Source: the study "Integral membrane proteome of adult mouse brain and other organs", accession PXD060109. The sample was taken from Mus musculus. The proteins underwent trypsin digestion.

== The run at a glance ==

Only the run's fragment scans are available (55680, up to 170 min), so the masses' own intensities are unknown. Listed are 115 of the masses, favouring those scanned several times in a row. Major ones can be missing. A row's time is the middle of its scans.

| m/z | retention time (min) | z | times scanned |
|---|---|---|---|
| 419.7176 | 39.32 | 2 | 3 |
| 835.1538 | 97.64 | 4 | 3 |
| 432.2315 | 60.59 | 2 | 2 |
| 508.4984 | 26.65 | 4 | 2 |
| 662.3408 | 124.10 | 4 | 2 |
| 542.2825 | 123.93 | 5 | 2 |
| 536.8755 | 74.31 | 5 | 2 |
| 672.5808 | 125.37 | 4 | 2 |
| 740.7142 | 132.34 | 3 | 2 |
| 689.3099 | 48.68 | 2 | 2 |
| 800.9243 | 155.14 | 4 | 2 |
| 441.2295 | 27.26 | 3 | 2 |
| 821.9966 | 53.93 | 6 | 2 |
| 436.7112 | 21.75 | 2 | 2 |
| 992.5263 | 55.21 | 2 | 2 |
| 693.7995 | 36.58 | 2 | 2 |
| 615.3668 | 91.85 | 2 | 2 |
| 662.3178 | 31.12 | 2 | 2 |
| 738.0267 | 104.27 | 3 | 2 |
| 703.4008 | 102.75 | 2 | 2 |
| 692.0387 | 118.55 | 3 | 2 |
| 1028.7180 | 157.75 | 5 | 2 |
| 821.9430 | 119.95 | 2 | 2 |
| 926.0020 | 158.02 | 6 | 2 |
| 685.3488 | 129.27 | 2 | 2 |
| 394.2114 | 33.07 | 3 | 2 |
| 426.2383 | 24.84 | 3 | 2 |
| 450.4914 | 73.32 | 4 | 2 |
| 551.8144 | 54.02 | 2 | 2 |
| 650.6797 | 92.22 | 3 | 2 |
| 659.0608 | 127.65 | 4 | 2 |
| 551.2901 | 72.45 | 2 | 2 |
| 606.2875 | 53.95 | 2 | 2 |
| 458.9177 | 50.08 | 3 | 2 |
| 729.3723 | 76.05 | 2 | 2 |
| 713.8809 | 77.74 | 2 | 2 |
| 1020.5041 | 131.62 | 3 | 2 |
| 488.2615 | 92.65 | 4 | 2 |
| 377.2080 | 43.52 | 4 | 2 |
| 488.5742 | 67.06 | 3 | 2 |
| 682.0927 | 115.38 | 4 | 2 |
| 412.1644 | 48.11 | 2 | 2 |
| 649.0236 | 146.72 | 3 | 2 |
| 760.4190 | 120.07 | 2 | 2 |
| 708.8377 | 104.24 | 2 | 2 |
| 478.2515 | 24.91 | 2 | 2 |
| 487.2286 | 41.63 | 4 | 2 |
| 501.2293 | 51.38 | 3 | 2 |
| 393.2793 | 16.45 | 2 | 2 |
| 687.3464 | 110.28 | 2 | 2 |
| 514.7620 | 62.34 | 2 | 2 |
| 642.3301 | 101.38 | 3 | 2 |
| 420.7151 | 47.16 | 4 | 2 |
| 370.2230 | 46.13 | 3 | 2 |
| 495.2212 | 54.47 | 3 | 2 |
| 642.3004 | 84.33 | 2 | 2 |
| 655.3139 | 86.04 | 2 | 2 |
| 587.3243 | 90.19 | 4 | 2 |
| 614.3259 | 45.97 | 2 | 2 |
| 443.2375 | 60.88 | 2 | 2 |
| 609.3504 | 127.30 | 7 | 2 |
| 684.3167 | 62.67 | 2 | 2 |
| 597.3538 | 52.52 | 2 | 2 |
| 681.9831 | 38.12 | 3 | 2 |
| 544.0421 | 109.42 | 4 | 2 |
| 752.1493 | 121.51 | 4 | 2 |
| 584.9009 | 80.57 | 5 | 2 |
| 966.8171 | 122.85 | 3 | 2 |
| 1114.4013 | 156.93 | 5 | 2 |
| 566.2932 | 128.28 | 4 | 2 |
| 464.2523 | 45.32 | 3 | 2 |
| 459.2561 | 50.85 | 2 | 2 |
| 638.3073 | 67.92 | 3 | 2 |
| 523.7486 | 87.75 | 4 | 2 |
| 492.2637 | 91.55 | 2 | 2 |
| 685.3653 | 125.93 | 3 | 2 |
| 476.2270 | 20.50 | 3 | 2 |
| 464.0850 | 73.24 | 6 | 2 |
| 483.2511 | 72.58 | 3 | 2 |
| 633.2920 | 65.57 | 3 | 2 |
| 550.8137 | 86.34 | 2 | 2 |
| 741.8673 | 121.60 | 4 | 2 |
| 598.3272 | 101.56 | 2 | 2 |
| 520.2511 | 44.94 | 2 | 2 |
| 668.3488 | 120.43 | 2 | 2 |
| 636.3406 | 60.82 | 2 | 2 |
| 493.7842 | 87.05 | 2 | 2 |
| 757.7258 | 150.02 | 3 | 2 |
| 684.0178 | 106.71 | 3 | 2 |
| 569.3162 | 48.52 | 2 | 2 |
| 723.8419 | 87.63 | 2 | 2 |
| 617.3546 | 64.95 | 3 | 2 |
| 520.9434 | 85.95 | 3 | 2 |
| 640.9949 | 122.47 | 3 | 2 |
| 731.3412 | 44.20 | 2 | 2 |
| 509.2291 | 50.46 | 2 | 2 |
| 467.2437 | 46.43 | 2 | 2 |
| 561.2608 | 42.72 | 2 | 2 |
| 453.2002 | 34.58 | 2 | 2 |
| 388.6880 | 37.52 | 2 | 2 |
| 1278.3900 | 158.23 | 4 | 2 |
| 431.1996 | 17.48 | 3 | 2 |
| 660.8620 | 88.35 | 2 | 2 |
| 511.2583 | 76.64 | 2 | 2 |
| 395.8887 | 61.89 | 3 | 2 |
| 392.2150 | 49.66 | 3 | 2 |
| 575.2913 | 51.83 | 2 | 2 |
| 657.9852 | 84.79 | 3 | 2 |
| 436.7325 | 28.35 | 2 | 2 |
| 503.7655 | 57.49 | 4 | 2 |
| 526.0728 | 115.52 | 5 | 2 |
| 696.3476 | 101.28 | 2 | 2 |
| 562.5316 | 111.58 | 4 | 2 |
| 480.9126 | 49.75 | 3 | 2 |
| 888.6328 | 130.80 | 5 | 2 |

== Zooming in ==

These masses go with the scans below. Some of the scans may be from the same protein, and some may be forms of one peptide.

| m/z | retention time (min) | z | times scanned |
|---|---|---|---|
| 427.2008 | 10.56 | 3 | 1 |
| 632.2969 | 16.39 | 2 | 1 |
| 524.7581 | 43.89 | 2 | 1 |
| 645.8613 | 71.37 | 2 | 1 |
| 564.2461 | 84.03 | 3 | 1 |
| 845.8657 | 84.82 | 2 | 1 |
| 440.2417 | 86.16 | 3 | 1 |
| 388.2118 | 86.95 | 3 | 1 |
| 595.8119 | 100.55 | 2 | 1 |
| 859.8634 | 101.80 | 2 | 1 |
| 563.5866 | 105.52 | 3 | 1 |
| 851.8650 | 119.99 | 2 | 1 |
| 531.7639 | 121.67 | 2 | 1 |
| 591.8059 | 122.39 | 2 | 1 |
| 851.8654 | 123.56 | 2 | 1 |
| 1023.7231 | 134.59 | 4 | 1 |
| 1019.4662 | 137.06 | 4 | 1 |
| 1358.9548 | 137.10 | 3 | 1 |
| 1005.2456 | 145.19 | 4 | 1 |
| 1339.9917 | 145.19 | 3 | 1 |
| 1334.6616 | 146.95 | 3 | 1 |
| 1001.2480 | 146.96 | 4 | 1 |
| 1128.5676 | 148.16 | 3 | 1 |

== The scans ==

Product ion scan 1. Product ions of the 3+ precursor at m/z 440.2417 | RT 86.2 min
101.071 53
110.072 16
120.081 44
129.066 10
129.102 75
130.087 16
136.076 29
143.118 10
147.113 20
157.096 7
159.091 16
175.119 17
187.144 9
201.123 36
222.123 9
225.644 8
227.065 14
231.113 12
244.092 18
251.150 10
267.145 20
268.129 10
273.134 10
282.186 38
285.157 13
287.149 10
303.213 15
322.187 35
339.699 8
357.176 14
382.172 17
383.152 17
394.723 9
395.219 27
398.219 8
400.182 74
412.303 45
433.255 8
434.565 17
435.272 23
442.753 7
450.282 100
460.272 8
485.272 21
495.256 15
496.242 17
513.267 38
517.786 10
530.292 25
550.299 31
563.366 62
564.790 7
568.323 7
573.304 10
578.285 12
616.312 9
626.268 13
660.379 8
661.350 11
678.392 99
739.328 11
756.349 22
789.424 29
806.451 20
Fragment assignments: y1 147.113; y2 303.213; y3 450.282; y3(2+) 225.644; y4 563.366; y4(2+) 282.186; y5 678.392; y5(2+) 339.699; y6 806.451; y7(2+) 460.272; y8(2+) 517.786; b1 157.096; b2 285.157; b3 400.182; b4 513.267; b6 756.349; y1-17 130.087; y3-17 433.255; y5-18 660.379; y6-17 789.424; y6-18(2+) 394.723; y6-17(2+) 395.219; y9-17(2+) 573.304; b2-18 267.145; b2-17 268.129; b3-18 382.172; b3-17 383.152; b4-18 495.256; b4-17 496.242; b6-17 739.328; b9-17(2+) 578.285; a1 129.102; a4 485.272; parent-17(3+) 434.565; internal QD 244.092; internal QDL 357.176; Imm-Q 101.071; Imm-F 120.081
Possible identities:
* [Formyl]-KQDLQDLFRK, 0.90
Source protein: Carnitine O-palmitoyltransferase 1, muscle isoform (Cpt1b, Q924X2)

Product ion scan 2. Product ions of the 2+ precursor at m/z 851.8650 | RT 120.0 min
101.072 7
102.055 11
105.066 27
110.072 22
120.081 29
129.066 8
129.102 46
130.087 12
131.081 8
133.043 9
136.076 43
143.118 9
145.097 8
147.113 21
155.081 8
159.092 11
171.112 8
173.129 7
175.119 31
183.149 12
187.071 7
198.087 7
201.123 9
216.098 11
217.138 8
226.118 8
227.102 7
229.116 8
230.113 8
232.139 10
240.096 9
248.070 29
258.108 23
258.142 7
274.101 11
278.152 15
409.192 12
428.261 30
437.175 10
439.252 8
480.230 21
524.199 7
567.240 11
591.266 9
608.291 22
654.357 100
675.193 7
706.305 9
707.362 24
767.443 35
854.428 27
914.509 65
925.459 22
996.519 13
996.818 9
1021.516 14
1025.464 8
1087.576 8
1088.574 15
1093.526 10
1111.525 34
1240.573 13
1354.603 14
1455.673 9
Fragment assignments: y1 147.113; y2 278.152; y3 409.192; y4 480.230; y5 608.291; y6 707.362; y7 854.428; y8 925.459; y9 996.519; y10 1111.525; y11 1240.573; y12 1354.603; y13 1455.673; b2 248.070; y1-18 129.102; y1-17 130.087; y5-17 591.266; y10-18 1093.526; internal S[Formyl]AA-18 240.096; internal S[Formyl]AA 258.108; Imm-Q 101.072; Imm-E 102.055; Imm-F 120.081; Imm-C(cam) 133.043
Possible identities:
* SC[Carbamidomethyl]TNES[Formyl]AAFVQAMMK, 0.90
Source protein: Carnitine O-palmitoyltransferase 1, muscle isoform (Cpt1b, Q924X2)

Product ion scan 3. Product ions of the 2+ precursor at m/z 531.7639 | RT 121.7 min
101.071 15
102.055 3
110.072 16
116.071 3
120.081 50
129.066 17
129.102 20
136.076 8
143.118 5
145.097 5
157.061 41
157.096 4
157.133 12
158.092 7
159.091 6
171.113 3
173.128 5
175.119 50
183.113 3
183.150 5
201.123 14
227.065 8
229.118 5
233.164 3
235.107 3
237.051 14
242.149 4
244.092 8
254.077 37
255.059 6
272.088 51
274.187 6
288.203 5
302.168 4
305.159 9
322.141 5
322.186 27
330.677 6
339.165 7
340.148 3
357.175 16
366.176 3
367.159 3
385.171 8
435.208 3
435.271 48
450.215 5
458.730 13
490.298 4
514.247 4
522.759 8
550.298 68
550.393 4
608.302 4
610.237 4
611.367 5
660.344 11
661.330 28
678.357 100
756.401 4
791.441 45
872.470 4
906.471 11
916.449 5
Fragment assignments: y1 175.119; y2 322.186; y3 435.271; y4 550.298; y5 678.357; y6 791.441; y7 906.471; b1 157.061; b2 272.088; b3 385.171; y1-17 158.092; y2-17 305.159; y5-18 660.344; y5-17 661.330; y5-18(2+) 330.677; b2-18 254.077; b2-17 255.059; b3-18 367.159; a1 129.066; a2 244.092; a3 357.175; parent-18(2+) 522.759; internal DL-28 201.123; internal DL 229.118; internal LQ 242.149; Imm-Q 101.071; Imm-F 120.081
Possible identities:
* [Formyl]-QDLQDLFR, 0.85
Source protein: Carnitine O-palmitoyltransferase 1, muscle isoform (Cpt1b, Q924X2)

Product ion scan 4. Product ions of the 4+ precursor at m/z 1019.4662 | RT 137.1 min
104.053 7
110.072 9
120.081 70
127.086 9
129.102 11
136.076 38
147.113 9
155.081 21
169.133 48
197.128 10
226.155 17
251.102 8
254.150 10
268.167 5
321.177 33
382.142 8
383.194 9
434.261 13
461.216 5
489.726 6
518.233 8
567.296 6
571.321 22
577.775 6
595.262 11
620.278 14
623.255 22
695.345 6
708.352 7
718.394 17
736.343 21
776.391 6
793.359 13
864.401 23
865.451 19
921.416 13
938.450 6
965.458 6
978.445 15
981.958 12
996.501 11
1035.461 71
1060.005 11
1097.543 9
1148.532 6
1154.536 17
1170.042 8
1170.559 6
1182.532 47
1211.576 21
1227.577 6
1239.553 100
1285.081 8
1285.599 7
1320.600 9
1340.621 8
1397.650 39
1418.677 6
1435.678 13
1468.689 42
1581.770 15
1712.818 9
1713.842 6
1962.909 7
Fragment assignments: y1 147.113; y3 321.177; y4 434.261; y5 571.321; y6 718.394; y7 865.451; y8 996.501; y9 1097.543; y10 1211.576; y11 1340.621; y12 1397.650; y13 1468.689; y14 1581.770; y15 1712.818; y16(2+) 938.450; y17 1962.909; y17(2+) 981.958; y19(2+) 1060.005; y21(2+) 1170.042; y22(2+) 1227.577; y23(2+) 1285.081; y24(2+) 1320.600; b5 623.255; b6 736.343; b7 793.359; b8 864.401; b9 921.416; b9(2+) 461.216; b10 978.445; b10(2+) 489.726; b11 1035.461; b11(2+) 518.233; b12 1182.532; b13 1239.553; b13(2+) 620.278; b15 1435.678; y1-18 129.102; a5 595.262; a12 1154.536; internal GP-28 127.086; internal GP 155.081; internal PV-28 169.133; internal PV 197.128; internal SY 251.102; internal GPV 254.150; internal PVA 268.167; internal SYM 382.142; internal PVAD 383.194; Imm-M 104.053; Imm-H 110.072; Imm-F 120.081; Imm-Y 136.076
Possible identities:
* [Gln->pyro-Glu]-QYPNHLGAGGGFGPVADDGYGVSYMIAGENTMFFHISSK, 0.99
Source protein: Carnitine O-palmitoyltransferase 1, muscle isoform (Cpt1b, Q924X2)

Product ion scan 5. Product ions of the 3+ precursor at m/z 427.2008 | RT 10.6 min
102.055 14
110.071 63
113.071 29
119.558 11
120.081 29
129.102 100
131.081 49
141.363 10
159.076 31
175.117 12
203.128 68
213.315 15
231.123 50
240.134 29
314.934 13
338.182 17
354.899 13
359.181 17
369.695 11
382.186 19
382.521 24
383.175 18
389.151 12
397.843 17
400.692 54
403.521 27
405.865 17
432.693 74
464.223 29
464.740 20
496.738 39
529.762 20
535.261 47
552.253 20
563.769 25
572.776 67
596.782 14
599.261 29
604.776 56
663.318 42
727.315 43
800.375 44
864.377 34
Fragment assignments: y1 175.117; y2 338.182; y4 599.261; y5 727.315; y6 864.377; y6(2+) 432.693; y7(2+) 496.738; y9(2+) 604.776; y9(3+) 403.521; b2 159.076; y6-64 800.375; y6-64(2+) 400.692; y7-64(2+) 464.740; y8-18(2+) 552.253; y9-64(2+) 572.776; b5-18 535.261; b6-18 663.318; a2 131.081; parent-64(3+) 405.865; Imm-E 102.055; Imm-H 110.071
Possible identities:
* ASEKHQNM[Oxidation]YR, 0.99
Source protein: Carnitine O-palmitoyltransferase 1, muscle isoform (Cpt1b, Q924X2)

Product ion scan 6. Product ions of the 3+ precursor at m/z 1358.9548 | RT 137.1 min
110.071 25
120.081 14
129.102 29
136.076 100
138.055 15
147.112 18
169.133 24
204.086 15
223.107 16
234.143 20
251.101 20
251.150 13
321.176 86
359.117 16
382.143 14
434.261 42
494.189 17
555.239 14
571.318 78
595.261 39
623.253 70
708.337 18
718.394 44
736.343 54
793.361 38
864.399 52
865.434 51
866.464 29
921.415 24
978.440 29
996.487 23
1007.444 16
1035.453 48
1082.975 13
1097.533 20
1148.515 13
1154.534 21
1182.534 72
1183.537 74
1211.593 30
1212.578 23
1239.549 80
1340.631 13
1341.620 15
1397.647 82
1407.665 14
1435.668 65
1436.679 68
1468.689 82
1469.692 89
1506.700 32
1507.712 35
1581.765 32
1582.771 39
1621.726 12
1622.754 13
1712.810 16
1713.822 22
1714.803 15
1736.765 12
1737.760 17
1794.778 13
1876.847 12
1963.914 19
Same neutral mass as scan 4, in a different charge state and at about the same time. The peaks in common include scan 4's y8, y9, y10, y11, y12, y13, y14 and y15.
Fragment assignments: y1 147.112; y2 234.143; y3 321.176; y4 434.261; y5 571.318; y6 718.394; y8 996.487; y9 1097.533; y10 1211.593; y11 1340.631; y12 1397.647; y13 1468.689; y14 1581.765; y15 1712.810; b5 623.253; b6 736.343; b7 793.361; b8 864.399; b9 921.415; b10 978.440; b11 1035.453; b12 1182.534; b13 1239.549; b15 1435.668; b16 1506.700; b17 1621.726; b18 1736.765; b21(2+) 1007.444; y1-18 129.102; a5 595.261; a12 1154.534; internal SY-28 223.107; internal SY 251.101; internal HL 251.150; internal ADDG 359.117; internal SYM 382.143; internal PVADDG 555.239; Imm-H 110.071; Imm-F 120.081; Imm-Y 136.076; b12 13C 1183.537; b15 13C 1436.679; y13 13C 1469.692; b16 13C 1507.712; y14 13C 1582.771; y15 13C 1713.822; b18 13C 1737.760
Possible identities:
* [Gln->pyro-Glu]-QYPNHLGAGGGFGPVADDGYGVSYMIAGENTMFFHISSK, 0.99
Source protein: Carnitine O-palmitoyltransferase 1, muscle isoform (Cpt1b, Q924X2)

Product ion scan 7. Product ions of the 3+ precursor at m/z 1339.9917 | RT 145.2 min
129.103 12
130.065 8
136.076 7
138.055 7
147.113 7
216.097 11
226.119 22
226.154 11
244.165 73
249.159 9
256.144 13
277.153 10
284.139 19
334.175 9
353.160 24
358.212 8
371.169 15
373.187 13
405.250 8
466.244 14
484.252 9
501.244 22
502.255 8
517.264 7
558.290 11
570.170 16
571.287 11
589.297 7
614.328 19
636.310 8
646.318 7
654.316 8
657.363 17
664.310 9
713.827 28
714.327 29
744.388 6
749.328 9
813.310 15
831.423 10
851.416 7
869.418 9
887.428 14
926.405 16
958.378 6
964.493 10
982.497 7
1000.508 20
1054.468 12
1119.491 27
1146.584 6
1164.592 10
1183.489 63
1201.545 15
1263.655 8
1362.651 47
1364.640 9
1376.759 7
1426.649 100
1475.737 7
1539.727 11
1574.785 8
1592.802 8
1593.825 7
Fragment assignments: y1 147.113; y2 244.165; y7 926.405; y8 1054.468; y9 1201.545; y11 1426.649; y11(2+) 713.827; y12 1539.727; b2 277.153; b3 334.175; b8 851.416; b11 1164.592; b12 1263.655; b13 1376.759; b15 1592.802; y1-18 129.103; y2-18 226.154; y6-64 749.328; y11-64 1362.651; y12-64 1475.737; b6-18 589.297; b11-18 1146.584; b15-18 1574.785; a2 249.159; internal PWS-18 353.160; internal PFL 358.212; internal PWS 371.169; internal PQF 373.187; internal PWSL 484.252; internal PQFQ 501.244; internal PFLAE 558.290; internal C[Carbamidomethyl]M[Oxidation]FD 570.170; internal PWSLS 571.287; internal PQFQI 614.328; internal PFLAEV 657.363; Imm-Y 136.076; y11(2+) 13C 714.327
Possible identities:
* YLGVSSPFLAEVLSEPWSLSTSQIPQFQIC[Carbamidomethyl]M[Oxidation]FDPK, 0.90
Source protein: Carnitine O-palmitoyltransferase 1, muscle isoform (Cpt1b, Q924X2)

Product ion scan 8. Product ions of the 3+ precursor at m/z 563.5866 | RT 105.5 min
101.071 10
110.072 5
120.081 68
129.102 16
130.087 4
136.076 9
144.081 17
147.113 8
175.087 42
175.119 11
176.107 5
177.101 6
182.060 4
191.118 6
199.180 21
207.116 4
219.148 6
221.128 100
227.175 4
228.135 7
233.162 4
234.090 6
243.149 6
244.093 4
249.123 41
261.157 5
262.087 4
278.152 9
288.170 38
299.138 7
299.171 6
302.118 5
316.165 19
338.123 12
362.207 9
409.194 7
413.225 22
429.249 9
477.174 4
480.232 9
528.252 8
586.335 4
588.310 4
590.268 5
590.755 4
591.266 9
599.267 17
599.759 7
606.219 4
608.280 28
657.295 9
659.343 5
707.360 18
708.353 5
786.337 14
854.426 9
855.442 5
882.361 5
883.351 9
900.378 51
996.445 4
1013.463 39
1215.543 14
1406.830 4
Relative to scan 2, the neutral mass is about 13.98 Da lighter. Recurring here: scan 2's y1, y2, y3, y4, y5, y6 and y7.
Fragment assignments: y1 147.113; y2 278.152; y3 409.194; y4 480.232; y5 608.280; y6 707.360; y7 854.426; b2 262.087; b4 477.174; b5 606.219; y1-18 129.102; y1-17 130.087; y5-17 591.266; a2 234.090; internal VQA 299.171; Imm-Q 101.071; Imm-F 120.081
Possible identities:
* SC[Propionamide]TNESAAFVQAMMK, 0.75
Source protein: Carnitine O-palmitoyltransferase 1, muscle isoform (Cpt1b, Q924X2), if the peptide is right

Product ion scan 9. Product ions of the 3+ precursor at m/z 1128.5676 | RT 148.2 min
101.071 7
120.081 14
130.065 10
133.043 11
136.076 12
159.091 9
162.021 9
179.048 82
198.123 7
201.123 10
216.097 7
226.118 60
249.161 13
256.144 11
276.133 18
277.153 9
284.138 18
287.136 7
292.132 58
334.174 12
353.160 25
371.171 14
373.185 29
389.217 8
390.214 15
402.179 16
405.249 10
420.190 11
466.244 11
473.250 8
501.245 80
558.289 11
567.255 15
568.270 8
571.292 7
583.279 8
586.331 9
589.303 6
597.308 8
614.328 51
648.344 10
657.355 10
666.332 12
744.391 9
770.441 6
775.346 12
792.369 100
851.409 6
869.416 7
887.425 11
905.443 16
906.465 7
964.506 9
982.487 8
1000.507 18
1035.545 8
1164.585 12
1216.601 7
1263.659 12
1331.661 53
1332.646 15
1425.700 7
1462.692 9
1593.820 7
Compared with scan 7, this peptide measures about 634.27 Da lighter. Recurring here: scan 7's b2, b3, b8, b11 and b12. Moved by the same mass: scan 7's y7 to 292.132 (y2 here), y8 to 420.190 (y3 here), y11 to 792.369 (y6 here), y12 to 905.443 (y7 here).
Fragment assignments: y1 179.048; y2 292.132; y3 420.190; y4 567.255; y6 792.369; y7 905.443; b2 277.153; b3 334.174; b8 851.409; b9 964.506; b10 1035.545; b11 1164.585; b12 1263.659; y3-18 402.179; y6-17 775.346; b6-18 589.303; a2 249.161; internal PWS-18 353.160; internal PWS 371.171; internal PQF 373.185; internal FQI 389.217; internal PQFQ 501.245; internal PFLAE 558.289; internal PQFQI 614.328; internal PFLAEV 657.355; Imm-Q 101.071; Imm-F 120.081; Imm-C(cam) 133.043; Imm-Y 136.076; Imm-W 159.091
Possible identities:
* YLGVSSPFLAEVLSEPWSLSTSQIPQFQIC[Carbamidomethyl], 0.90
Source protein: Carnitine O-palmitoyltransferase 1, muscle isoform (Cpt1b, Q924X2)

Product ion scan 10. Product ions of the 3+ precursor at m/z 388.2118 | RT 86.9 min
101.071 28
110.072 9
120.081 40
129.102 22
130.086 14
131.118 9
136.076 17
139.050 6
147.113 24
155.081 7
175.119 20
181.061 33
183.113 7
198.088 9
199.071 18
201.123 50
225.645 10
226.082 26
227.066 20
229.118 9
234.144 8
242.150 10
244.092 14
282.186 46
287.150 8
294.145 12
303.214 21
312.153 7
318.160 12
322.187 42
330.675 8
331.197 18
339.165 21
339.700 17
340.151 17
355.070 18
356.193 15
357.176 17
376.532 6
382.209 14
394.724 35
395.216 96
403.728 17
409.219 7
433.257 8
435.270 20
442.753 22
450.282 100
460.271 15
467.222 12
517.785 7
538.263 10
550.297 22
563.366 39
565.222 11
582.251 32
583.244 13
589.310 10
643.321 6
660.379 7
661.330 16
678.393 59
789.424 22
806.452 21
Against scan 1, this peptide measures about 156.09 Da lighter. Recurring here: that scan's y3(2+), y4, y4(2+), y5, y5(2+), y6, y7(2+) and y8(2+). Shifted by that mass: scan 1's b3 to 244.092 (b2 here), b4 to 357.176 (b3 here).
Fragment assignments: y1 147.113; y2 303.214; y3 450.282; y3(2+) 225.645; y4 563.366; y4(2+) 282.186; y5 678.393; y5(2+) 339.700; y6 806.452; y6(2+) 403.728; y7(2+) 460.271; y8(2+) 517.785; b2 244.092; b3 357.176; y1-18 129.102; y1-17 130.086; y3-17 433.257; y5-18 660.379; y6-17 789.424; y6-18(2+) 394.724; y6-17(2+) 395.216; b2-18 226.082; b2-17 227.066; b3-18 339.165; b3-17 340.151; b4-18 467.222; b5-18 582.251; a1 101.071; parent-18(3+) 382.209; internal DL-28 201.123; internal DL 229.118; internal LQ 242.150; Imm-F 120.081
Possible identities:
* QDLQDLFRK, 0.99
Source protein: Carnitine O-palmitoyltransferase 1, muscle isoform (Cpt1b, Q924X2)

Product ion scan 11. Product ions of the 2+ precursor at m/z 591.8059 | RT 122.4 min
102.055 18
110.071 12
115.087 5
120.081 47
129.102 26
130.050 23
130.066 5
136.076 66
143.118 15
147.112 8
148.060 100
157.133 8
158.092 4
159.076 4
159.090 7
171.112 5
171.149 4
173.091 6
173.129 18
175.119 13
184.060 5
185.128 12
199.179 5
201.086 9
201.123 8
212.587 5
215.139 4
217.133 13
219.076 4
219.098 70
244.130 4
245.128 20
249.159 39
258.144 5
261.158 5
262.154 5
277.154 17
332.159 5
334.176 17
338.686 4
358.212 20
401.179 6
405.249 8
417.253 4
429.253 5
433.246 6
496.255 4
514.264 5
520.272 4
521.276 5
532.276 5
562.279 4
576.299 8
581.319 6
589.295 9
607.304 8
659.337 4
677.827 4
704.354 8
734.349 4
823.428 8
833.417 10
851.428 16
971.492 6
Compared with scan 9, the neutral mass is about 2201.08 Da lighter. Shared peaks include scan 9's b2, b3 and b8.
Fragment assignments: y1 148.060; y2 219.098; y5 576.299; b2 277.154; b3 334.176; b4 433.246; b5 520.272; b6 607.304; b7 704.354; b8 851.428; y1-18 130.050; y2-18 201.086; b6-18 589.295; b8-18 833.417; a2 249.159; a4 405.249; a8 823.428; internal LG-28 143.118; internal LA-28 157.133; internal LG 171.112; internal LA 185.128; internal PF-28 217.133; internal GVS 244.130; internal PF 245.128; internal FL 261.158; internal SPF 332.159; internal PFL 358.212; Imm-E 102.055; Imm-F 120.081; Imm-Y 136.076
Possible identities:
* YLGVSSPFLAE, 0.99
Source protein: Carnitine O-palmitoyltransferase 1, muscle isoform (Cpt1b, Q924X2)

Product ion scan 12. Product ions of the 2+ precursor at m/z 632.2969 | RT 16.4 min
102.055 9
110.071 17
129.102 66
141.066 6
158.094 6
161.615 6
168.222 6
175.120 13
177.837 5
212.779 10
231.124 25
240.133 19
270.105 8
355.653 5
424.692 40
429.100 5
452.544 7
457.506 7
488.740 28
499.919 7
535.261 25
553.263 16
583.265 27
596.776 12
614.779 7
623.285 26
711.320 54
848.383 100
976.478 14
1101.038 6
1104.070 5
Relative to scan 5, this peptide measures about 16.00 Da lighter. Recurring here: scan 5's y1. Shifted by that mass, divided by the ion's charge: scan 5's y4 to 583.265, y5 to 711.320, y6 to 848.383, y6(2+) to 424.692, y7(2+) to 488.740.
Fragment assignments: y1 175.120; y4 583.265; y5 711.320; y6 848.383; y6(2+) 424.692; y7 976.478; y7(2+) 488.740; y9(2+) 596.776; b5 553.263; y1-17 158.094; b2-18 141.066; b3-18 270.105; b5-18 535.261; parent-18(2+) 623.285; Imm-E 102.055; Imm-H 110.071
Possible identities:
* ASEKHQNMYR, 0.99
Source protein: Carnitine O-palmitoyltransferase 1, muscle isoform (Cpt1b, Q924X2)

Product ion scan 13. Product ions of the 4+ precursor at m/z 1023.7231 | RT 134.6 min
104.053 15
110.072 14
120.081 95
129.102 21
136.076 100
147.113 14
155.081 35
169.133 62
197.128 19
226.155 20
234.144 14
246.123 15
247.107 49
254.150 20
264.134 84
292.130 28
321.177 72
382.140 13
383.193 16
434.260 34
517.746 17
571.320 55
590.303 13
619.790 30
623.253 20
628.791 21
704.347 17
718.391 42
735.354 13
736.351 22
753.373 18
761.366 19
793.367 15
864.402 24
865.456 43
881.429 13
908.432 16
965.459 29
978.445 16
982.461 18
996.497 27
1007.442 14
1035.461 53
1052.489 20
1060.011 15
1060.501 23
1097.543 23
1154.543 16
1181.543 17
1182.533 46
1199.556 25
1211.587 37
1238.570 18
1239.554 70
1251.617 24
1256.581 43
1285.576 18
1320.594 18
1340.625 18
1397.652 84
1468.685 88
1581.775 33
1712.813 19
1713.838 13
Against scan 6, the neutral mass is about 17.02 Da heavier. The peaks in common include that scan's y8, y9, y10, y11, y12, y13, y14 and y15. Moved by the same mass: scan 6's b6 to 753.373, b8 to 881.429, b11 to 1052.489, b12 to 1199.556, b13 to 1256.581.
Fragment assignments: y1 147.113; y2 234.144; y3 321.177; y4 434.260; y5 571.320; y6 718.391; y7 865.456; y8 996.497; y9 1097.543; y10 1211.587; y11 1340.625; y12 1397.652; y13 1468.685; y14 1581.775; y15 1712.813; y19(2+) 1060.011; y20(3+) 761.366; y24(2+) 1320.594; b2 292.130; b6 753.373; b8 881.429; b11 1052.489; b12 1199.556; b13 1256.581; b13(2+) 628.791; y1-18 129.102; b5-17 623.253; b6-18 735.354; b7-17 793.367; b8-17 864.402; b10-17 978.445; b11-17 1035.461; b11-18(2+) 517.746; b12-18 1181.543; b12-17 1182.533; b13-18 1238.570; b13-17 1239.554; b13-18(2+) 619.790; b21-17(2+) 1007.442; a2 264.134; internal GP 155.081; internal PV-28 169.133; internal PV 197.128; internal GPV 254.150; internal SYM 382.140; internal PVAD 383.193; internal PNHLGA 590.303; Imm-M 104.053; Imm-H 110.072; Imm-F 120.081; Imm-Y 136.076
Possible identities:
* QYPNHLGAGGGFGPVADDGYGVSYMIAGENTMFFHISSK, 0.99
Source protein: Carnitine O-palmitoyltransferase 1, muscle isoform (Cpt1b, Q924X2)

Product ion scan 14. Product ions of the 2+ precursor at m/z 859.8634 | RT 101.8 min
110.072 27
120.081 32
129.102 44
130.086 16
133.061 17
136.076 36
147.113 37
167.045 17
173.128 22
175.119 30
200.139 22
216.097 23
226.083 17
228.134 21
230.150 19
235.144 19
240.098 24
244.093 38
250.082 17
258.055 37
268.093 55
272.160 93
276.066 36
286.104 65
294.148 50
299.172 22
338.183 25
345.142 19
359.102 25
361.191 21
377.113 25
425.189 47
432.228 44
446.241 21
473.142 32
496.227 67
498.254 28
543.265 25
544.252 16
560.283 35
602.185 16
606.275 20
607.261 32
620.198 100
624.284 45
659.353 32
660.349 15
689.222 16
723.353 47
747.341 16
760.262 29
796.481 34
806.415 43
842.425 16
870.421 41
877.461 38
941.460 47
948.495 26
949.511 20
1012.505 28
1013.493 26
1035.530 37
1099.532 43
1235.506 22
Against scan 2, this peptide measures about 16.00 Da heavier. The peaks in common include that scan's y1. Shifted by that mass: scan 2's y2 to 294.148, y3 to 425.189, y4 to 496.227, y5 to 624.284, y6 to 723.353.
Fragment assignments: y1 147.113; y2 294.148; y3 425.189; y4 496.227; y5 624.284; y6 723.353; y7 870.421; y8 941.460; y9 1012.505; y10 1099.532; b2 276.066; b3 377.113; b5 620.198; y1-18 129.102; y1-17 130.086; y2-64 230.150; y3-64 361.191; y4-64 432.228; y5-64 560.283; y5-17 607.261; y6-64 659.353; y8-64 877.461; y9-64 948.495; y10-64 1035.530; y11-17(2+) 606.275; b2-18 258.055; b3-18 359.102; b4-18 473.142; b5-18 602.185; b6-18 689.222; b7-18 760.262; internal VQ-28 200.139; internal TN 216.097; internal NE-18 226.083; internal VQ 228.134; internal NE 244.093; internal VQA 299.172; internal TNE 345.142; internal AFVQ 446.241; Imm-F 120.081
Possible identities:
* [Formyl]-SC[Carbamidomethyl]TNESAAFVQAMM[Oxidation]K, 0.80
* S[Formyl]C[Carbamidomethyl]TNESAAFVQAMM[Oxidation]K, 0.05
Positional isomers that this scan does not fully resolve.
Source protein: Carnitine O-palmitoyltransferase 1, muscle isoform (Cpt1b, Q924X2)

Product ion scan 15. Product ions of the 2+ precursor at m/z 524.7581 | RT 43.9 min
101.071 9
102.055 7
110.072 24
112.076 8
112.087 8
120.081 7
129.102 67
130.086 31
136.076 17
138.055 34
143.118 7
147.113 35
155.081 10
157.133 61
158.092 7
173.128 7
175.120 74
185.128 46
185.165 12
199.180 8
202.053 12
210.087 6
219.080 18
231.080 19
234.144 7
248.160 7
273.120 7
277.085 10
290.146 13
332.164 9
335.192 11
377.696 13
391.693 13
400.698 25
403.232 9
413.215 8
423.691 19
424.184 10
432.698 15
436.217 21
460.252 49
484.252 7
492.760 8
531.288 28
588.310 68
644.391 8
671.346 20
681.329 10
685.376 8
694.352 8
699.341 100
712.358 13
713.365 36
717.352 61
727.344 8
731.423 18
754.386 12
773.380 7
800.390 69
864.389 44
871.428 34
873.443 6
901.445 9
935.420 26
Fragment assignments: y1 175.120; y2 290.146; y3 403.232; y4 460.252; y5 531.288; y6 588.310; y7 717.352; y8 864.389; y8(2+) 432.698; y9 935.420; b2 185.128; b3 332.164; y1-17 158.092; y2-17 273.120; y7-18 699.341; y8-64 800.390; y8-64(2+) 400.698; y8-18(2+) 423.691; y8-17(2+) 424.184; y9-64 871.428; a2 157.133; parent-64(2+) 492.760; internal AM[Oxidation] 219.080; internal M[Oxidation]T[Formyl] 277.085; Imm-R-17 112.087
Possible identities:
* LAM[Oxidation]T[Formyl]GAGIDR, 0.90
Source protein: Carnitine O-palmitoyltransferase 1, muscle isoform (Cpt1b, Q924X2) (or a close relative)

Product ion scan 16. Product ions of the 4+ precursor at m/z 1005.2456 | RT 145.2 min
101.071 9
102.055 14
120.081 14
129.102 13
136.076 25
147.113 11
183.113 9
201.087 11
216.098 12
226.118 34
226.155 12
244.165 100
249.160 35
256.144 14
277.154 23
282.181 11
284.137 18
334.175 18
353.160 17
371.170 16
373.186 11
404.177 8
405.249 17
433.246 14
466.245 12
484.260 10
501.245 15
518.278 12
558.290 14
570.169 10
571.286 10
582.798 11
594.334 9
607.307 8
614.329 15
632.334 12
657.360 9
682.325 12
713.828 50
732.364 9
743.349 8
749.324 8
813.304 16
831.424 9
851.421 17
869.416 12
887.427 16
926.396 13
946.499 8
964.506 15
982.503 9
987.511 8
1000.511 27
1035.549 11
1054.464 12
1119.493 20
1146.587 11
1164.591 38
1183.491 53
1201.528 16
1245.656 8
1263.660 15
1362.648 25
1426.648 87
Same neutral mass as scan 7, at another charge and at about the same time. Shared peaks include that scan's b11, b12, y1, y2, y8, y9, y11 and y11(2+).
Fragment assignments: y1 147.113; y2 244.165; y8 1054.464; y9 1201.528; y11 1426.648; y11(2+) 713.828; b2 277.154; b3 334.175; b4 433.246; b6 607.307; b8 851.421; b9 964.506; b10 1035.549; b11 1164.591; b12 1263.660; y1-18 129.102; y2-18 226.155; y6-64 749.324; y11-64 1362.648; b9-18 946.499; b11-18 1146.587; b12-18 1245.656; a2 249.160; a4 405.249; internal AE 201.087; internal SQ 216.098; internal PQ 226.118; internal PW-28 256.144; internal PW 284.137; internal PWS-18 353.160; internal PWS 371.170; internal PQF 373.186; internal STSQ 404.177; internal PQFQ 501.245; internal PFLAE 558.290; internal C[Carbamidomethyl]M[Oxidation]FD 570.169; internal PWSLS 571.286; internal PQFQI 614.329; internal PFLAEV 657.360; Imm-Q 101.071; Imm-E 102.055; Imm-F 120.081; Imm-Y 136.076
Possible identities:
* YLGVSSPFLAEVLSEPWSLSTSQIPQFQIC[Carbamidomethyl]M[Oxidation]FDPK, 0.90
Source protein: Carnitine O-palmitoyltransferase 1, muscle isoform (Cpt1b, Q924X2)

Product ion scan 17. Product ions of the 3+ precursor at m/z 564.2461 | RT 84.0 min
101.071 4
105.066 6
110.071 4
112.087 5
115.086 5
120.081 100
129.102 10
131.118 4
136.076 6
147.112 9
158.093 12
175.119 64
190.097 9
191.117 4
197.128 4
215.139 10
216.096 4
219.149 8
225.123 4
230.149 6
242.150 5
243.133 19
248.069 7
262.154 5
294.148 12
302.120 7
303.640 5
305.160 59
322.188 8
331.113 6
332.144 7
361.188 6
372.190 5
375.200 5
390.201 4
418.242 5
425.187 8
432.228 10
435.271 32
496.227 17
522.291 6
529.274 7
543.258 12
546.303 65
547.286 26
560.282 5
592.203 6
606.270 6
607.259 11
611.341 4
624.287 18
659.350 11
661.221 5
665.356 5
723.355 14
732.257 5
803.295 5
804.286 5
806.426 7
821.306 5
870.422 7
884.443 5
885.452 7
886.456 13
Fragment assignments: y1 147.112; y2 294.148; y3 425.187; y4 496.227; y5 624.287; y6 723.355; y7 870.422; b2 248.069; b5 592.203; b8 821.306; y1-18 129.102; y2-64 230.149; y3-64 361.188; y4-64 432.228; y5-17 607.259; y6-64 659.350; y7-64 806.426; y11-17(2+) 606.270; b3-18 331.113; b6-18 661.221; b7-18 732.257; b8-18 803.295; b8-17 804.286; internal FVQ 375.200; Imm-Q 101.071; Imm-F 120.081
Possible identities:
* SC[Carbamidomethyl]TNESAAFVQAMM[Oxidation]K, 0.95
Source protein: Carnitine O-palmitoyltransferase 1, muscle isoform (Cpt1b, Q924X2)

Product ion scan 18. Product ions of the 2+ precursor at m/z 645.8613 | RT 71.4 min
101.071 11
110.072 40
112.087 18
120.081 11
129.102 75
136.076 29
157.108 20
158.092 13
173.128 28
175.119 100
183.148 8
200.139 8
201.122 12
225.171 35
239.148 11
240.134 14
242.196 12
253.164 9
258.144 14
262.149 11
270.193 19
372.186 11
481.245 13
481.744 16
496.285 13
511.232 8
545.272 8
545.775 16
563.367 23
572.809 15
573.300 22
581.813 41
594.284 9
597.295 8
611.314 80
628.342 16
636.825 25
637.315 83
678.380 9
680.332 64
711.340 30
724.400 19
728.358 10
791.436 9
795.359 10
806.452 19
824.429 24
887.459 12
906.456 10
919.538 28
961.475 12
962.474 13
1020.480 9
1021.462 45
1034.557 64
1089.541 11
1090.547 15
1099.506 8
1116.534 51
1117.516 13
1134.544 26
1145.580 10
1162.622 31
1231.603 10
Relative to scan 1, this peptide measures about 28.00 Da lighter. Recurring here: that scan's y4 and y6. Shifted by that mass: scan 1's b3 to 372.186, b6 to 728.358.
Fragment assignments: y4 563.367; y6 806.452; y7 919.538; y8 1034.557; y9 1162.622; y9(2+) 581.813; b3 372.186; b6 728.358; b9(2+) 572.809; y1-18 129.102; y9-17(2+) 573.300; b2-18 239.148; b2-17 240.134; Imm-Q 101.071; Imm-R-17 112.087; Imm-F 120.081
Possible identities:
* KQDLQDLFRK, 0.99
Source protein: Carnitine O-palmitoyltransferase 1, muscle isoform (Cpt1b, Q924X2)
Looks chimeric with: RLPEDLYNDR, charge 2, m/z 645.82; its peaks: y1 175.119; b2 270.193; b4 496.285; b5 611.314; y5 680.332; b6 724.400; y6 795.359; b7 887.459; y8 1021.462; b9 1116.534; y9 1134.544

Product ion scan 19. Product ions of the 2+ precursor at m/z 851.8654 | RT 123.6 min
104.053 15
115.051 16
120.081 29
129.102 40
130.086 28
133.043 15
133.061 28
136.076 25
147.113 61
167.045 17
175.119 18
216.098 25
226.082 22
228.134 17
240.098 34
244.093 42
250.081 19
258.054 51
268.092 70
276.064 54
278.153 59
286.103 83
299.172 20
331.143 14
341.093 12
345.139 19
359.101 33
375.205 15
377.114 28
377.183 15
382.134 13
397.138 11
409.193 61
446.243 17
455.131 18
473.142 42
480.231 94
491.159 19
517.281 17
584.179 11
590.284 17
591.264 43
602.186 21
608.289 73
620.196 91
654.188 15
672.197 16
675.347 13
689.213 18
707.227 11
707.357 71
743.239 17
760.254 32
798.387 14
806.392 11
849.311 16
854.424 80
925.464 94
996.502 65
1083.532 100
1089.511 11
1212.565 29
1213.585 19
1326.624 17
Same precursor as scan 2, but 4 min later. A modification may sit on another residue here, which would move the fragments between the two sites. Recurring here: that scan's y2, y3, y4, y5, y6, y7, y8 and y9.
Fragment assignments: y1 147.113; y2 278.153; y3 409.193; y4 480.231; y5 608.289; y6 707.357; y7 854.424; y8 925.464; y9 996.502; y10 1083.532; y11 1212.565; y12 1326.624; b2 276.064; b3 377.114; b4 491.159; b5 620.196; b6 707.227; b8 849.311; y1-18 129.102; y1-17 130.086; y5-17 591.264; b2-18 258.054; b3-18 359.101; b4-18 473.142; b5-18 602.186; b6-18 689.213; b7-18 760.254; internal TN 216.098; internal NE-18 226.082; internal VQ 228.134; internal NE 244.093; internal VQA 299.172; internal QAM 331.143; internal TNE 345.139; internal FVQ 375.205; internal SAAF 377.183; internal AFVQ 446.243; Imm-M 104.053; Imm-F 120.081; Imm-C(cam) 133.043
Possible identities:
* [Formyl]-SC[Carbamidomethyl]TNESAAFVQAMMK, 0.85
Source protein: Carnitine O-palmitoyltransferase 1, muscle isoform (Cpt1b, Q924X2)

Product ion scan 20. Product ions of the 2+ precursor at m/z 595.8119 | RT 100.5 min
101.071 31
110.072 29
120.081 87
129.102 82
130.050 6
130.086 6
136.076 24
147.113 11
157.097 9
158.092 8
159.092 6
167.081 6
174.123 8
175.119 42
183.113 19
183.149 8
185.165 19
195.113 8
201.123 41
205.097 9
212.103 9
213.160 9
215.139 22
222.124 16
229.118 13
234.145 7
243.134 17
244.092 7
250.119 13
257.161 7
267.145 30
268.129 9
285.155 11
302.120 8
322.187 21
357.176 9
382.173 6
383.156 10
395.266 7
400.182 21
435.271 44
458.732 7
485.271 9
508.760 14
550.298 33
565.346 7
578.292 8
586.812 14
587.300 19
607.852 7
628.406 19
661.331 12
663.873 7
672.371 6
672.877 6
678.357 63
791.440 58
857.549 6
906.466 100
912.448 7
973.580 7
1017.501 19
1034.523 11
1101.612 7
Against scan 1, this peptide measures about 128.09 Da lighter. The peaks in common include scan 1's b1, b2 and b3. Moved by the same mass: scan 1's y2 to 175.119 (y1 here), y3 to 322.187 (y2 here), y4 to 435.271 (y3 here), y5 to 550.298 (y4 here), y6 to 678.357 (y5 here).
Fragment assignments: y1 175.119; y2 322.187; y3 435.271; y4 550.298; y5 678.357; y6 791.440; y7 906.466; y8 1034.523; b1 157.097; b2 285.155; b3 400.182; b8(2+) 508.760; y1-17 158.092; y5-17 661.331; y8-17 1017.501; b2-18 267.145; b2-17 268.129; b3-18 382.173; b3-17 383.156; a1 129.102; a2 257.161; parent-17(2+) 587.300; internal DL-28 201.123; internal DL 229.118; internal QD 244.092; internal QDL 357.176; Imm-Q 101.071; Imm-F 120.081
Possible identities:
* [Formyl]-KQDLQDLFR, 0.90
Source protein: Carnitine O-palmitoyltransferase 1, muscle isoform (Cpt1b, Q924X2)

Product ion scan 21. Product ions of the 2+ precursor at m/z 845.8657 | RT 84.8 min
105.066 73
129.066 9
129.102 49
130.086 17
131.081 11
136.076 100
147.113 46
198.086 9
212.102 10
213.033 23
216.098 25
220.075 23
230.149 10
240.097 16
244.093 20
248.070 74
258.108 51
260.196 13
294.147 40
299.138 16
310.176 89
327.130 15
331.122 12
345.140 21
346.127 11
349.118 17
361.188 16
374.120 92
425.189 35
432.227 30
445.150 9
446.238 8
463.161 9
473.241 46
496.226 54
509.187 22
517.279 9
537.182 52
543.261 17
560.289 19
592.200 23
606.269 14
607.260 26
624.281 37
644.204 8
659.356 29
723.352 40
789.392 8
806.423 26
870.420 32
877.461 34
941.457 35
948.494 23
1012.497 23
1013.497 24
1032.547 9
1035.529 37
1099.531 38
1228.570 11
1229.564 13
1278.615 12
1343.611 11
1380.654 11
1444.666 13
The same neutral mass as scan 17, in a different charge state. Shared peaks include that scan's b5, y1, y2, y3, y4, y5, y6 and y7.
Fragment assignments: y1 147.113; y2 294.147; y3 425.189; y4 496.226; y5 624.281; y6 723.352; y7 870.420; y8 941.457; y9 1012.497; y10 1099.531; y11 1228.570; b2 248.070; b3 349.118; b4 463.161; b5 592.200; y1-18 129.102; y1-17 130.086; y2-64 230.149; y3-64 361.188; y4-64 432.227; y5-64 560.289; y5-17 607.260; y6-64 659.356; y7-64 806.423; y8-64 877.461; y9-64 948.494; y10-64 1035.529; y11-17(2+) 606.269; y12-64 1278.615; b4-18 445.150; a2 220.075; internal TNE-18 327.130; internal NES 331.122; internal TNE 345.140; internal AFVQ 446.238; y9 13C 1013.497; y11 13C 1229.564
Possible identities:
* SC[Carbamidomethyl]TNESAAFVQAMM[Oxidation]K, 0.95
Source protein: Carnitine O-palmitoyltransferase 1, muscle isoform (Cpt1b, Q924X2)

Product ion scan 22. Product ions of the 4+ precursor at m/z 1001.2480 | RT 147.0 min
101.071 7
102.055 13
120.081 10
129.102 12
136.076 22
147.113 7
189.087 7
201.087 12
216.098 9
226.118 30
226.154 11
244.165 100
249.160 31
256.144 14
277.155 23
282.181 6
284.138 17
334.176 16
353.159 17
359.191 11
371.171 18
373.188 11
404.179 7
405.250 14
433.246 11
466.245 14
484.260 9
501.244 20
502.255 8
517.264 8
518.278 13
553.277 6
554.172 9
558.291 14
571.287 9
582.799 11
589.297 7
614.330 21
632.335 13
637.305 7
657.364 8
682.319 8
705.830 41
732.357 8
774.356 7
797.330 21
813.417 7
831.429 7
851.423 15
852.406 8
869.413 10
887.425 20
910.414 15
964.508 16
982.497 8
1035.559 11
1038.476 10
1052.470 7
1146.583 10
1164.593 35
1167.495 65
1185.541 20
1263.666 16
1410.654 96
Against scan 7, the neutral mass is about 15.99 Da lighter. Shared peaks include scan 7's b2, b3, b8, b11, b12, y1 and y2. Moved by the same mass, divided by the ion's charge: that scan's y7 to 910.414, y8 to 1038.476, y9 to 1185.541, y11 to 1410.654, y11(2+) to 705.830.
Fragment assignments: y1 147.113; y2 244.165; y3 359.191; y5 637.305; y6 797.330; y7 910.414; y8 1038.476; y9 1185.541; y11 1410.654; y11(2+) 705.830; b2 277.155; b3 334.176; b4 433.246; b8 851.423; b9 964.508; b10 1035.559; b11 1164.593; b12 1263.666; y1-18 129.102; y2-18 226.154; b6-18 589.297; b11-18 1146.583; a2 249.160; a4 405.250; internal ST 189.087; internal AE 201.087; internal SQ 216.098; internal PQ 226.118; internal PW-28 256.144; internal PW 284.138; internal PWS-18 353.159; internal PWS 371.171; internal PQF 373.188; internal STSQ 404.179; internal PQFQ 501.244; internal C[Carbamidomethyl]MFD 554.172; internal PFLAE 558.291; internal PWSLS 571.287; internal PQFQI 614.330; internal PFLAEV 657.364; internal PQFQIC[Carbamidomethyl] 774.356; Imm-Q 101.071; Imm-E 102.055; Imm-F 120.081; Imm-Y 136.076
Possible identities:
* YLGVSSPFLAEVLSEPWSLSTSQIPQFQIC[Carbamidomethyl]MFDPK, 0.99
Source protein: Carnitine O-palmitoyltransferase 1, muscle isoform (Cpt1b, Q924X2)

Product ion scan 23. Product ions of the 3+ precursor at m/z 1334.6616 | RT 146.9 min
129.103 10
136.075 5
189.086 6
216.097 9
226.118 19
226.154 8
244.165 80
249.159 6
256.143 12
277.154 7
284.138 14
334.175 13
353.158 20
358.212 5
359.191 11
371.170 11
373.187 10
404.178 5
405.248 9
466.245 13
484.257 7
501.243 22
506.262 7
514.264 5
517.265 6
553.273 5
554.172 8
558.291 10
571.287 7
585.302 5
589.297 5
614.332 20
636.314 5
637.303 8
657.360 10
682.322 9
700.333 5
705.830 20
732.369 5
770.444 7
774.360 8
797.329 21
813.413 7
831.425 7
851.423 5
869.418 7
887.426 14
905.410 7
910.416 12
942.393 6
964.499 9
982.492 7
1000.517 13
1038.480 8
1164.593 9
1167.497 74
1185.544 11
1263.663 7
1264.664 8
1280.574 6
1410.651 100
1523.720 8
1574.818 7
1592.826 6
Same neutral mass as scan 22, at another charge and at about the same time. Shared peaks include that scan's y3, y5, y6, y7, y8, y9, y11 and y11(2+).
Fragment assignments: y2 244.165; y3 359.191; y4 506.262; y5 637.303; y6 797.329; y7 910.416; y8 1038.480; y9 1185.544; y11 1410.651; y11(2+) 705.830; y12 1523.720; b2 277.154; b3 334.175; b8 851.423; b9 964.499; b11 1164.593; b12 1263.663; b15 1592.826; y1-18 129.103; y2-18 226.154; b6-18 589.297; b15-18 1574.818; a2 249.159; internal ST 189.086; internal SQ 216.097; internal PQ 226.118; internal PW-28 256.143; internal PW 284.138; internal PWS-18 353.158; internal PFL 358.212; internal PWS 371.170; internal PQF 373.187; internal STSQ 404.178; internal PWSL 484.257; internal PQFQ 501.243; internal C[Carbamidomethyl]MFD 554.172; internal PFLAE 558.291; internal PWSLS 571.287; internal PQFQI 614.332; internal PFLAEV 657.360; internal PQFQIC[Carbamidomethyl] 774.360; Imm-Y 136.075; b12 13C 1264.664
Possible identities:
* YLGVSSPFLAEVLSEPWSLSTSQIPQFQIC[Carbamidomethyl]MFDPK, 0.99
Source protein: Carnitine O-palmitoyltransferase 1, muscle isoform (Cpt1b, Q924X2)

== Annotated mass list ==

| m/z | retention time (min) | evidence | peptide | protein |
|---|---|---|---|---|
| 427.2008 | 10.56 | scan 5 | ASEKHQNM[Oxidation]YR | Cpt1b |
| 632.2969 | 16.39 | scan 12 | ASEKHQNMYR | Cpt1b |
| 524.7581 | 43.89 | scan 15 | LAM[Oxidation]T[Formyl]GAGIDR | Cpt1b (or a close relative) |
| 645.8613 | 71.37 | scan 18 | KQDLQDLFRK | Cpt1b |
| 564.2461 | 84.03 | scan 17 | SC[Carbamidomethyl]TNESAAFVQAMM[Oxidation]K | Cpt1b |
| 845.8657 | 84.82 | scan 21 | SC[Carbamidomethyl]TNESAAFVQAMM[Oxidation]K | Cpt1b |
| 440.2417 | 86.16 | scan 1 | [Formyl]-KQDLQDLFRK | Cpt1b |
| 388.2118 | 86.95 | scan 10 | QDLQDLFRK | Cpt1b |
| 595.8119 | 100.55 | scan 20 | [Formyl]-KQDLQDLFR | Cpt1b |
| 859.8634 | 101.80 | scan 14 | [Formyl]-SC[Carbamidomethyl]TNESAAFVQAMM[Oxidation]K (site uncertain) | Cpt1b |
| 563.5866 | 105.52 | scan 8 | SC[Propionamide]TNESAAFVQAMMK (uncertain) | Cpt1b, if the peptide is right |
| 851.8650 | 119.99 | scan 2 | SC[Carbamidomethyl]TNES[Formyl]AAFVQAMMK | Cpt1b |
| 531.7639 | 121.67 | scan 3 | [Formyl]-QDLQDLFR | Cpt1b |
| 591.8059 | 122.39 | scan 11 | YLGVSSPFLAE | Cpt1b |
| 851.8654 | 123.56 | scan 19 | [Formyl]-SC[Carbamidomethyl]TNESAAFVQAMMK | Cpt1b |
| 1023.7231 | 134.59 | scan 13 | QYPNHLGAGGGFGPVADDGYGVSYMIAGENTMFFHISSK | Cpt1b |
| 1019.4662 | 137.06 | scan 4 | [Gln->pyro-Glu]-QYPNHLGAGGGFGPVADDGYGVSYMIAGENTMFFHISSK | Cpt1b |
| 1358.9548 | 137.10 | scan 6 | [Gln->pyro-Glu]-QYPNHLGAGGGFGPVADDGYGVSYMIAGENTMFFHISSK | Cpt1b |
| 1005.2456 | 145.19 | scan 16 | YLGVSSPFLAEVLSEPWSLSTSQIPQFQIC[Carbamidomethyl]M[Oxidation]FDPK | Cpt1b |
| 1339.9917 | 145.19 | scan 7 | YLGVSSPFLAEVLSEPWSLSTSQIPQFQIC[Carbamidomethyl]M[Oxidation]FDPK | Cpt1b |
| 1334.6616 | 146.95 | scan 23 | YLGVSSPFLAEVLSEPWSLSTSQIPQFQIC[Carbamidomethyl]MFDPK | Cpt1b |
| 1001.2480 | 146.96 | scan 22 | YLGVSSPFLAEVLSEPWSLSTSQIPQFQIC[Carbamidomethyl]MFDPK | Cpt1b |
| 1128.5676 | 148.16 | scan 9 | YLGVSSPFLAEVLSEPWSLSTSQIPQFQIC[Carbamidomethyl] | Cpt1b |

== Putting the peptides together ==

- Scans 1, 2, 3, 4, 5, 6, 7, 9, 10, 11, 12, 13, 14, 15, 16, 17, 18, 19, 20, 21, 22 and 23: 11 peptides of Carnitine O-palmitoyltransferase 1, muscle isoform (Cpt1b, Q924X2). These scans cover residues 607-621, 626-655 and 666-739 of its 772 residues. 1 of the peptides could also come from a close relative. Scan 8 may belong here too.